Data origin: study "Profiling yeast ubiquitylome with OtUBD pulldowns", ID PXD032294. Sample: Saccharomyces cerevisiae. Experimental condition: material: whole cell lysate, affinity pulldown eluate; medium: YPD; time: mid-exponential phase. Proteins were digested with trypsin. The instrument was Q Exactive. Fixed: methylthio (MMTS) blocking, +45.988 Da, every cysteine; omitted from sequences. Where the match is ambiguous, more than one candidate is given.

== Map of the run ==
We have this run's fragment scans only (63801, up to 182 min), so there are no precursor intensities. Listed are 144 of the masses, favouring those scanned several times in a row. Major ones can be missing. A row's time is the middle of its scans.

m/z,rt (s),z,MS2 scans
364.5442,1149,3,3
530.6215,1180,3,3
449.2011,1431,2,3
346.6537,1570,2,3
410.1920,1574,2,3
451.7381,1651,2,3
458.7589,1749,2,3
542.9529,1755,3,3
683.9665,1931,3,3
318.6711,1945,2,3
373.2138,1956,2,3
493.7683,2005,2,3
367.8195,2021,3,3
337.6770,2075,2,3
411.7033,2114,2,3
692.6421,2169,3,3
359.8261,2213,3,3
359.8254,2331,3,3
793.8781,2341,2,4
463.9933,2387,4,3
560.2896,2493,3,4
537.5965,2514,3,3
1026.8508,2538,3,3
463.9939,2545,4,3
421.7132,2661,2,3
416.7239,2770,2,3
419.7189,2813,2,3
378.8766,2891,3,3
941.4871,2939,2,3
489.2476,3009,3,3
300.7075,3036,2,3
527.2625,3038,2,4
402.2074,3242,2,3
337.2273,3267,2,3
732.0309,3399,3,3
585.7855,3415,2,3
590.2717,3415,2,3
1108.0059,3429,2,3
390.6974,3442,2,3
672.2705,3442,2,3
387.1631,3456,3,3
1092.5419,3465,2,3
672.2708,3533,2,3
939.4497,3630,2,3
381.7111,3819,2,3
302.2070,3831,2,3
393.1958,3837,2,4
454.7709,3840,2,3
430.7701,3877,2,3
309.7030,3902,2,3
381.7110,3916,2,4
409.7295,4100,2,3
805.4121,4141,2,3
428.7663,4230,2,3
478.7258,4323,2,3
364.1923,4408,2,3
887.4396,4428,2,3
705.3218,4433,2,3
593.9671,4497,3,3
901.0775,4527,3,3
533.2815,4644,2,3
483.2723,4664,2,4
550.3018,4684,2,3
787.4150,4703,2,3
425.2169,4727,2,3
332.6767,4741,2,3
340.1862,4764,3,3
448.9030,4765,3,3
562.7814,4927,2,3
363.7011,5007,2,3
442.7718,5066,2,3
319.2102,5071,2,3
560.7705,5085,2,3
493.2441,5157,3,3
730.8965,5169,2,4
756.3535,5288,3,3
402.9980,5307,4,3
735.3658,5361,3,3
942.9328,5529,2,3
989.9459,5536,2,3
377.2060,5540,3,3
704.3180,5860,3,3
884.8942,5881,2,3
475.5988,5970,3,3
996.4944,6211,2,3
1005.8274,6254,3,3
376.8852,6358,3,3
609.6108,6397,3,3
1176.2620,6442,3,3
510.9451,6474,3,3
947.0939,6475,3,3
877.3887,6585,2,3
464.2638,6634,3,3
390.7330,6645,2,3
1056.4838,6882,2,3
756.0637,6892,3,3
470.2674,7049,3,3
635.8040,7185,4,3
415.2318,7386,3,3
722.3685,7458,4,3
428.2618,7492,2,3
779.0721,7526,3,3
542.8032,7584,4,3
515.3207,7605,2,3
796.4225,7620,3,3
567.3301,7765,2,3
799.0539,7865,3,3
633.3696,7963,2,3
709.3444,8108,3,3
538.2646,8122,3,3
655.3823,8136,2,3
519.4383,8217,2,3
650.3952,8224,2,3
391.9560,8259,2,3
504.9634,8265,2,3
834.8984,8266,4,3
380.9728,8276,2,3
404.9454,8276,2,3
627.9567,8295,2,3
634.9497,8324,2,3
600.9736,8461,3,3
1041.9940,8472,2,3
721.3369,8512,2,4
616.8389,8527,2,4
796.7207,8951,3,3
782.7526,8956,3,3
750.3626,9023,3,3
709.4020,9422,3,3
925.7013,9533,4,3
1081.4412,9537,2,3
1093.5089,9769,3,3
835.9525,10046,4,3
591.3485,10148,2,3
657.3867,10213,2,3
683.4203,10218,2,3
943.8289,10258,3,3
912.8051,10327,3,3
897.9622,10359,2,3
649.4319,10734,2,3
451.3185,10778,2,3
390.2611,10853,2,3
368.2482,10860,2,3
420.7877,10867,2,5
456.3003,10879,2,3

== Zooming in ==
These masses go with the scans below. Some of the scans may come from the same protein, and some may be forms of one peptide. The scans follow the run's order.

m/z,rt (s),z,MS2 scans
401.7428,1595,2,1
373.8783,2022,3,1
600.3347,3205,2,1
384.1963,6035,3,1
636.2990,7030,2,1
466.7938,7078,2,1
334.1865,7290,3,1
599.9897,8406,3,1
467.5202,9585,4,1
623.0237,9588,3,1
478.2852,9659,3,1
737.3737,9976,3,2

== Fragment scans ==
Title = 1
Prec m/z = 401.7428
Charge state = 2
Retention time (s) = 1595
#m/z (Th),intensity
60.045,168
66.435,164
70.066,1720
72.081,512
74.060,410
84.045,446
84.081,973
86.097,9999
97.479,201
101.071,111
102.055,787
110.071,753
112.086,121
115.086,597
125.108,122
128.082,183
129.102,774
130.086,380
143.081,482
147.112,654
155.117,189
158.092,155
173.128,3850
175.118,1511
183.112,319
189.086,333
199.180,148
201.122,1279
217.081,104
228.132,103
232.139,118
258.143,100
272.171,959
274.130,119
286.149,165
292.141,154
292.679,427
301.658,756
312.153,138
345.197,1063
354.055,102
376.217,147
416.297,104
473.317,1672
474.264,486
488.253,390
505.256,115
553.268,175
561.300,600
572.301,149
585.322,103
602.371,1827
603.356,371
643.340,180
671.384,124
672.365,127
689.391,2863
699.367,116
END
Fragment matches: [(60.05, "imm S"), (84.05, "imm E-H2O"), (84.08, "imm K-NH3"), (86.10, "imm L/I"), (102.06, "imm E"), (112.09, "imm R-NH3"), (129.10, "y1-H2O"), (130.09, "y1-NH3"), (147.11, "y1"), (173.13, "a2"), (183.11, "b2-H2O"), (189.09, "int(SE-CO)"), (201.12, "b2"), (217.08, "int(SE)"), (292.68, "y5-H2O^2+"), (312.15, "b3-H2O"), (345.20, "y6^2+"), (416.30, "y3"), (473.32, "y4"), (671.38, "y6-H2O"), (672.37, "y6-NH3"), (689.39, "y6")]
Putative IDs: {"LSEGIRK": "95%"}

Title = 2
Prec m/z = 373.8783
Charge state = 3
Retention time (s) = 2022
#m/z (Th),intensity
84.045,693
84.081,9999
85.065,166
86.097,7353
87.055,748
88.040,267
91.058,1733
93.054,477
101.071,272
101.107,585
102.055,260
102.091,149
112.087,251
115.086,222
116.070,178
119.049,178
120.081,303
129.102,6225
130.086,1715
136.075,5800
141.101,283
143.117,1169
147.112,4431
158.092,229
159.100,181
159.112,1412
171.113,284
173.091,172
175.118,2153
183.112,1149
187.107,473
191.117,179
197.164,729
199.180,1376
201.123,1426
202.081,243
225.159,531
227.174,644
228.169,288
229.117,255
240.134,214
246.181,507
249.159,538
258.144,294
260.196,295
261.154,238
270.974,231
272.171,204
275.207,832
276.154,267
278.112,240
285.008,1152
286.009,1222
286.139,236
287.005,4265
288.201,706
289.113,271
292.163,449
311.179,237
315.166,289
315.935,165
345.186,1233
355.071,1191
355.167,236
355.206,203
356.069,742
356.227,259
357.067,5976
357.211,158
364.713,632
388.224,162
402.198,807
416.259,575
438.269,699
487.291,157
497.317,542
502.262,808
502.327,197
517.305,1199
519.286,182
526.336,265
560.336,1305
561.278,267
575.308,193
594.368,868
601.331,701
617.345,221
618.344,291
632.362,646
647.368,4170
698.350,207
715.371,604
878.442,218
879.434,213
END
Fragment matches: [(84.08, "imm K-NH3"), (86.10, "imm L/I"), (87.06, "imm N"), (101.11, "a1"), (129.10, "y1-H2O"), (130.09, "y1-NH3"), (136.08, "imm Y"), (147.11, "y1"), (225.16, "b2-NH3"), (275.21, "y2"), (388.22, "b3-NH3"), (438.27, "y3"), (502.26, "b4-NH3"), (519.29, "b4"), (601.33, "y4"), (698.35, "y5-NH3"), (715.37, "y5"), (878.44, "y6")]
Putative IDs: {"KIYNYYKK": "99%"}

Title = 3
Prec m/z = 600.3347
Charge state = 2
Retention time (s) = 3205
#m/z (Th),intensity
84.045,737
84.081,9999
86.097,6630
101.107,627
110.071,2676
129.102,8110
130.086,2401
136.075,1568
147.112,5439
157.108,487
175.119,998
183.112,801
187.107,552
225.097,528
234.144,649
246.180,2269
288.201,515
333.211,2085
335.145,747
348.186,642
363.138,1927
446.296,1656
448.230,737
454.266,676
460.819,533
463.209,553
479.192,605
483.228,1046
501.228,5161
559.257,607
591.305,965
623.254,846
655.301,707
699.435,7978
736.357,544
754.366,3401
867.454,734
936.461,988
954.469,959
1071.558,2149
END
Fragment matches: [(84.05, "imm E-H2O"), (84.08, "imm K-NH3"), (86.10, "imm L/I"), (101.11, "a1"), (129.10, "y1-H2O"), (130.09, "y1-NH3"), (147.11, "y1"), (187.11, "int(SV)"), (246.18, "y2"), (333.21, "y3"), (446.30, "y4"), (454.27, "int(PGVIS)"), (501.23, "b5"), (655.30, "b7"), (699.44, "y7"), (736.36, "b8-H2O"), (754.37, "b8"), (867.45, "b9"), (936.46, "b10-H2O"), (1071.56, "y11")]
Putative IDs: {"KGEADPGVISVK": "99%"}

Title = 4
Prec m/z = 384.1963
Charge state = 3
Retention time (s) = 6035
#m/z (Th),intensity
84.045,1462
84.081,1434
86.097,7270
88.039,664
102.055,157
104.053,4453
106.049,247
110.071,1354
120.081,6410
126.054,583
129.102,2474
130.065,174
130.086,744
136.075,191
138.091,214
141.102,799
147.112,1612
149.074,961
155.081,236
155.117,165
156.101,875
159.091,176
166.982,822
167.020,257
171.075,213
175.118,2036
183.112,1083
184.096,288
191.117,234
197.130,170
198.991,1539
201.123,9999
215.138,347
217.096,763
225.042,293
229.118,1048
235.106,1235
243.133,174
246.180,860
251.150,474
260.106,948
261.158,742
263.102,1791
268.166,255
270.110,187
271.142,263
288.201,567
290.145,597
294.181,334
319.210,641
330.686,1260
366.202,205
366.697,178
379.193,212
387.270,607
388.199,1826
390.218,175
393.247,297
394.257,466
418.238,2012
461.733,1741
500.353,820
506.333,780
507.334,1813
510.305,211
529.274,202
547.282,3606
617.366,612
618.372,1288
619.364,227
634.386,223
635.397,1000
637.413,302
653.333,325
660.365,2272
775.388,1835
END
Fragment matches: [(84.05, "imm E-H2O"), (84.08, "imm K-NH3"), (86.10, "imm L/I"), (88.04, "a1"), (102.06, "imm E"), (120.08, "imm F"), (175.12, "y1"), (201.12, "a2"), (215.14, "int(LE-CO)"), (229.12, "b2"), (235.11, "int(FD-CO)"), (243.13, "int(LE)"), (261.16, "int(LF)"), (263.10, "int(FD)"), (290.15, "y2"), (330.69, "y5^2+"), (379.19, "y6-H2O^2+"), (388.20, "y6^2+"), (418.24, "y3"), (461.73, "y7^2+"), (529.27, "y4-H2O"), (547.28, "y4"), (660.37, "y5"), (775.39, "y6")]
Putative IDs: {"DLFDLEKDR": "99%"}

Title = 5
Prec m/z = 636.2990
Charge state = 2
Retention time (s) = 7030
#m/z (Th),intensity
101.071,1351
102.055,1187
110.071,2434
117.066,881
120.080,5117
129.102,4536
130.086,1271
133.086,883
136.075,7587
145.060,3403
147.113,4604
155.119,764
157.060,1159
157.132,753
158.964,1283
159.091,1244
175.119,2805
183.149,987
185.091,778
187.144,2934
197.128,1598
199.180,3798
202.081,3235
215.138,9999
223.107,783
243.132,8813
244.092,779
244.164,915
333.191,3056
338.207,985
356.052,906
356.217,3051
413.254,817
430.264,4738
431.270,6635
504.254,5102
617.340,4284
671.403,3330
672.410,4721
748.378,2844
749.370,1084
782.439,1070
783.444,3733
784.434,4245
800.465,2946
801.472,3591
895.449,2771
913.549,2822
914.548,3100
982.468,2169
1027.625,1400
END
Fragment matches: [(117.07, "a2"), (120.08, "imm F"), (129.10, "y1-H2O"), (130.09, "y1-NH3"), (145.06, "b2"), (147.11, "y1"), (159.09, "imm W"), (202.08, "b3"), (333.19, "y2"), (504.25, "y4"), (617.34, "y5"), (748.38, "y6"), (895.45, "y7"), (982.47, "y8")]
Putative IDs: {"SGGSSFMLGNWK selected as M+1": "99%"}

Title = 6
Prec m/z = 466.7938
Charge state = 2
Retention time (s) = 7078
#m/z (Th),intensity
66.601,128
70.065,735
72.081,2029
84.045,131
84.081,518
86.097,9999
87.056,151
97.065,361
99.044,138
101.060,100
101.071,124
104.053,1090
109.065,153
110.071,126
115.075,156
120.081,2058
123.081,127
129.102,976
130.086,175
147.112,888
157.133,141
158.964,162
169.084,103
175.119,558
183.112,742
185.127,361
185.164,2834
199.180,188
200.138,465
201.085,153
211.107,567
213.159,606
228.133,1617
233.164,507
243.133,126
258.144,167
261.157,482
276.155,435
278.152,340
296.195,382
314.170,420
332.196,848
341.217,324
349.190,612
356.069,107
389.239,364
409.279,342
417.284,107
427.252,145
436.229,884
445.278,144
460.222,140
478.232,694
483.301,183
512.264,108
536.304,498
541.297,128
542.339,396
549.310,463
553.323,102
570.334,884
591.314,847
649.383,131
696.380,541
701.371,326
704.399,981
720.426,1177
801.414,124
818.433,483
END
Fragment matches: [(72.08, "imm V"), (84.05, "imm E-H2O"), (84.08, "imm K-NH3"), (86.10, "imm L/I"), (120.08, "imm F"), (129.10, "y1-H2O"), (130.09, "y1-NH3"), (147.11, "y1"), (157.13, "int(IA-CO)"), (185.13, "int(IA)"), (185.16, "a2"), (213.16, "b2"), (233.16, "int(LF-CO)"), (243.13, "int(IE)"), (258.14, "y2-H2O"), (261.16, "int(LF)"), (276.16, "y2"), (332.20, "int(ALF)"), (389.24, "y3"), (445.28, "int(IALF)"), (536.30, "y4"), (649.38, "y5"), (720.43, "y6")]
Putative IDs: {"VIALFIEK": "99%"}
Probably co-isolated: LNLLEAMK [z=2] - b2 228.13, y2 278.15, b3 341.22, y3 349.19, y4 478.23, y5 591.31, y6 704.40

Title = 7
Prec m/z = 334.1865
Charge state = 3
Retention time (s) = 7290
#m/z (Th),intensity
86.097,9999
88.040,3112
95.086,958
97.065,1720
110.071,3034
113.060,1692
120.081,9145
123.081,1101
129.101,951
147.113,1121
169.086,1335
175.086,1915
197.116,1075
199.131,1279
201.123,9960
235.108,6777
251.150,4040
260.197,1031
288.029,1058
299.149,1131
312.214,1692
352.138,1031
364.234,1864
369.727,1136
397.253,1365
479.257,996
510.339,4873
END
Fragment matches: [(86.10, "imm L/I"), (88.04, "a1"), (110.07, "imm H"), (120.08, "imm F"), (129.10, "y1-H2O"), (147.11, "y1"), (199.13, "y3^2+"), (235.11, "a2"), (251.15, "int(LH)"), (260.20, "y2"), (312.21, "y5^2+"), (364.23, "int(LLH)"), (369.73, "y6^2+"), (397.25, "y3"), (479.26, "int(DLLH)"), (510.34, "y4")]
Putative IDs: {"DFDLLHIK": "99%"}

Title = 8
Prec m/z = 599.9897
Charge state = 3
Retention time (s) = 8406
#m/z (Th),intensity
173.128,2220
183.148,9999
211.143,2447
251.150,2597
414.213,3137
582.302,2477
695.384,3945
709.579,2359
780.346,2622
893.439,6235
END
Fragment matches: [(183.15, "int(IP-CO)"), (211.14, "int(IP)"), (251.15, "b2"), (414.21, "b3"), (582.30, "b5"), (695.38, "b6"), (780.35, "y6"), (893.44, "y7")]
Putative IDs: {"HLYPAIPILDEQNFK": "90%"}

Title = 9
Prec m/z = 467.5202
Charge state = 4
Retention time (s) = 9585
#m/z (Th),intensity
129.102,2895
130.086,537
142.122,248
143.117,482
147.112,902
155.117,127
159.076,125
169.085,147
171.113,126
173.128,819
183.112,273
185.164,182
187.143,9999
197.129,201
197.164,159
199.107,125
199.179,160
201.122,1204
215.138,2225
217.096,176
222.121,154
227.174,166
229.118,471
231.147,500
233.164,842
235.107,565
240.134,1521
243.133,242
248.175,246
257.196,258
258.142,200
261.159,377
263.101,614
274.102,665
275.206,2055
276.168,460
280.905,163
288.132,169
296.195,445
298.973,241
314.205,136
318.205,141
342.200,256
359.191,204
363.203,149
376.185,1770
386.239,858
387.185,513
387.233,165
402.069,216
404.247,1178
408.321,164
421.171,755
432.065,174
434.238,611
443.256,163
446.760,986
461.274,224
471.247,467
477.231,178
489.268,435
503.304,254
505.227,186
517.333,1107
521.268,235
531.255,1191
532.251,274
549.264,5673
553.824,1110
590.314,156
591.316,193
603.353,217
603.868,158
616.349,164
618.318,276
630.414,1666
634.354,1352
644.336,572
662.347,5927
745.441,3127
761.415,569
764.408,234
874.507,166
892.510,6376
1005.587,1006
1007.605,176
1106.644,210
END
Fragment matches: [(129.10, "y1-H2O"), (130.09, "y1-NH3"), (147.11, "y1"), (159.08, "int(SA)"), (173.13, "int(VT-CO)"), (183.11, "int(VT-H2O)"), (187.14, "int(TL-CO)"), (197.13, "int(TL-H2O)"), (199.18, "int(LI-CO)"), (201.12, "int(VT)"), (215.14, "int(TL)"), (217.10, "int(FS-H2O)"), (227.17, "int(LI)"), (229.12, "int(DI)"), (233.16, "int(LF-CO)"), (235.11, "int(FS)"), (240.13, "int(EK-H2O)"), (243.13, "int(IE)"), (248.18, "a2"), (257.20, "y2-H2O"), (258.14, "int(EK)"), (261.16, "int(LF)"), (263.10, "int(FD)"), (274.10, "int(SAD)"), (275.21, "y2"), (276.17, "b2"), (296.20, "int(IVT-H2O)"), (314.21, "int(IVT)"), (342.20, "int(DLI)"), (363.20, "b3"), (376.19, "int(LFD)"), (386.24, "y3-H2O"), (387.19, "int(SADI)"), (404.25, "y3"), (421.17, "int(FSAD)"), (434.24, "b4"), (446.76, "y7^2+"), (461.27, "int(VTLF)"), (477.23, "int(TLFD)"), (489.27, "int(LFDL)"), (503.30, "y8^2+"), (517.33, "y4"), (521.27, "a5"), (531.26, "b5-H2O"), (549.26, "b5"), (553.82, "y9^2+"), (603.35, "y10^2+"), (630.41, "y5"), (634.35, "a6"), (644.34, "b6-H2O"), (662.35, "b6"), (745.44, "y6"), (761.42, "b7"), (874.51, "y7-H2O"), (892.51, "y7"), (1005.59, "y8"), (1106.64, "y9")]
Putative IDs: {"KFSADIVTLFDLIEKK": "99%"}

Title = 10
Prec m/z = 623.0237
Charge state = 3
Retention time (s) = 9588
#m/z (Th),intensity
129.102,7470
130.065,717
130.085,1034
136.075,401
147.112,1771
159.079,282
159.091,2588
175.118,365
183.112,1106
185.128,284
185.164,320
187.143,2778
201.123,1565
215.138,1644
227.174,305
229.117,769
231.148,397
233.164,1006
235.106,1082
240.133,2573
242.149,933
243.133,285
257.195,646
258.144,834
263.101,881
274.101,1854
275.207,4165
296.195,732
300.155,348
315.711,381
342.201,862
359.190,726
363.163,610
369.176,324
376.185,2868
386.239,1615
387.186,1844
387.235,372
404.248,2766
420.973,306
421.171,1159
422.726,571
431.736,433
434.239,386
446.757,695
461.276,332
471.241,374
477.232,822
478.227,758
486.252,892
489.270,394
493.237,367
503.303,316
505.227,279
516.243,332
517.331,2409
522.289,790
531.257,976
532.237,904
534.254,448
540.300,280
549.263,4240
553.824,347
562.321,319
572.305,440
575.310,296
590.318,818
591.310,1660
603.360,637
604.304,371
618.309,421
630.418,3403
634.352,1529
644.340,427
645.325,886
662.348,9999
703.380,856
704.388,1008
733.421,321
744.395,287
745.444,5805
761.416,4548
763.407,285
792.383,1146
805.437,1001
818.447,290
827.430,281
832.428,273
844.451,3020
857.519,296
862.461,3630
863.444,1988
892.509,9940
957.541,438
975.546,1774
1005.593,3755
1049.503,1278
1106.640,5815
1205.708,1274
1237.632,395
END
Same neutral mass as scan 9, in a different charge state and at about the same time. The peaks in common include scan 9's y6, y7, y7^2+, y8, y8^2+, y9, y9^2+ and y10^2+.
Fragment matches: [(129.10, "y1-H2O"), (130.09, "y1-NH3"), (147.11, "y1"), (183.11, "int(VT-H2O)"), (187.14, "int(TL-CO)"), (201.12, "int(VT)"), (215.14, "int(TL)"), (227.17, "int(LI)"), (229.12, "int(DI)"), (235.11, "int(FS)"), (240.13, "int(EK-H2O)"), (243.13, "int(IE)"), (257.20, "y2-H2O"), (258.14, "int(EK)"), (263.10, "int(FD)"), (274.10, "int(SAD)"), (275.21, "y2"), (300.16, "int(ADI)"), (315.71, "y5^2+"), (342.20, "int(DLI)"), (376.19, "int(LFD)"), (386.24, "y3-H2O"), (387.19, "int(SADI)"), (404.25, "y3"), (421.17, "int(FSAD)"), (422.73, "b8-H2O^2+"), (431.74, "b8^2+"), (434.24, "b4"), (446.76, "y7^2+"), (461.28, "int(VTLF)"), (471.24, "int(DLIE)"), (477.23, "int(TLFD)"), (489.27, "int(LFDL)"), (503.30, "y8^2+"), (517.33, "y4"), (531.26, "b5-H2O"), (532.24, "b5-NH3"), (549.26, "b5"), (553.82, "y9^2+"), (603.36, "y10^2+"), (630.42, "y5"), (634.35, "a6"), (644.34, "b6-H2O"), (645.33, "b6-NH3"), (662.35, "b6"), (733.42, "a7"), (744.40, "b7-NH3"), (745.44, "y6"), (761.42, "b7"), (844.45, "b8-H2O"), (862.46, "b8"), (892.51, "y7"), (957.54, "b9-H2O"), (975.55, "b9"), (1005.59, "y8"), (1106.64, "y9"), (1205.71, "y10"), (1237.63, "b11")]
Putative IDs: {"KFSADIVTLFDLIEKK": "99%"}

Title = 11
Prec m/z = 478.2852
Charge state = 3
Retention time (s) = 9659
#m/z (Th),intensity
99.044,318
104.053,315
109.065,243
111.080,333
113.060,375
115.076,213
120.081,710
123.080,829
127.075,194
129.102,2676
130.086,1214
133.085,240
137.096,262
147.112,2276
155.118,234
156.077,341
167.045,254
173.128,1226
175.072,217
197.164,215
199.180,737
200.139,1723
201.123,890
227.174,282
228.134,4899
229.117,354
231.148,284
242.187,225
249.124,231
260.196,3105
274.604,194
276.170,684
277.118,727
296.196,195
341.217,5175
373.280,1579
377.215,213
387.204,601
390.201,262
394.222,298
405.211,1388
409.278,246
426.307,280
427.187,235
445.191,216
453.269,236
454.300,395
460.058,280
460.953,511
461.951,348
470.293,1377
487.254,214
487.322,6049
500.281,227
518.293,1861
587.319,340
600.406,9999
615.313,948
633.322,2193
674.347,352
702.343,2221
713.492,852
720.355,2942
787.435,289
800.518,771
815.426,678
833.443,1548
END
Fragment matches: [(120.08, "imm F"), (129.10, "y1-H2O"), (130.09, "y1-NH3"), (147.11, "y1"), (173.13, "int(SL-CO)"), (199.18, "int(LI-CO)"), (200.14, "int(IN-CO)"), (201.12, "int(SL)"), (227.17, "int(LI)"), (228.13, "int(IN)"), (229.12, "int(LD)"), (242.19, "y2-H2O"), (249.12, "int(FE-CO)"), (260.20, "y2"), (276.17, "b2"), (277.12, "int(FE)"), (341.22, "int(LIN)"), (373.28, "y3"), (377.22, "a3"), (387.20, "b3-H2O"), (390.20, "int(FEL)"), (405.21, "b3"), (445.19, "int(ELDS)"), (454.30, "int(LINL)"), (470.29, "y4-NH3"), (487.32, "y4"), (500.28, "b4-H2O"), (518.29, "b4"), (600.41, "y5"), (615.31, "b5-H2O"), (633.32, "b5"), (702.34, "b6-H2O"), (713.49, "y6"), (720.36, "b6"), (800.52, "y7"), (815.43, "b7-H2O"), (833.44, "b7")]
Putative IDs: {"KFELDSLINLLK": "99%"}

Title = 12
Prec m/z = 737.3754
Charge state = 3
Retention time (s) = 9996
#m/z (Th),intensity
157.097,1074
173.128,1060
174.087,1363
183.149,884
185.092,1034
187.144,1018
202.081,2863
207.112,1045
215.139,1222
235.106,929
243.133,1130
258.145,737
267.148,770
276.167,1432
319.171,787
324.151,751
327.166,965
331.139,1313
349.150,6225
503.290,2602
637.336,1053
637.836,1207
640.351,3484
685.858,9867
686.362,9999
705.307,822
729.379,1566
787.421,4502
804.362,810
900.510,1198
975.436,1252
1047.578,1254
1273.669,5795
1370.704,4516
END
Fragment matches: [(157.10, "int(SP-CO)"), (174.09, "a2"), (185.09, "int(SP)"), (202.08, "b2"), (207.11, "int(SF-CO)"), (235.11, "int(SF)"), (258.15, "int(SGL)"), (319.17, "y3"), (331.14, "b3-H2O"), (349.15, "b3"), (503.29, "y5"), (637.34, "y11^2+"), (637.84, "y11^2+ iso1"), (640.35, "y6"), (685.86, "y12^2+"), (686.36, "y12^2+ iso1"), (729.38, "y13^2+"), (787.42, "y7"), (900.51, "y8"), (1047.58, "y9"), (1273.67, "y11"), (1370.70, "y12")]
Putative IDs: {"NSFFSGLSPPEFLFHAISGR": "99%"}

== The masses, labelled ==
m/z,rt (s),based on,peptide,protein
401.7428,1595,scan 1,LSEGIRK,TAL1
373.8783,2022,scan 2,KIYNYYKK,TAL1
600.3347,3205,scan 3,KGEADPGVISVK,TAL1
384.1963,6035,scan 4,DLFDLEKDR,RPO31
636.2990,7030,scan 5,SGGSSFMLGNWK selected as M+1,HAP1
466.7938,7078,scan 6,VIALFIEK,HAP1
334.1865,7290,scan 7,DFDLLHIK,HAP1
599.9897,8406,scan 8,HLYPAIPILDEQNFK,HAP1
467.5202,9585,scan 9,KFSADIVTLFDLIEKK,TAL1
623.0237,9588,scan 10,KFSADIVTLFDLIEKK,TAL1
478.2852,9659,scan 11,KFELDSLINLLK,HAP1
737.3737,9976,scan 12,NSFFSGLSPPEFLFHAISGR,RPO31

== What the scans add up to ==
- Scans 1, 2, 3, 9 and 10: 4 peptides of Transaldolase (TAL1, P15019). These scans cover residues 208-227 and 311-332 of its 335 residues.
- Scans 4 and 12: 2 peptides of DNA-directed RNA polymerase III subunit RPC1 (RPO31, P04051). These scans cover residues 38-46 and 850-869 of its 1460 residues.
- Scans 5, 6, 7, 8 and 11: 5 peptides of Heme-responsive zinc finger transcription factor HAP1 (HAP1, P0CE41). These scans cover residues 220-227, 480-487, 491-505, 861-872 and 1161-1172 of its 1502 residues.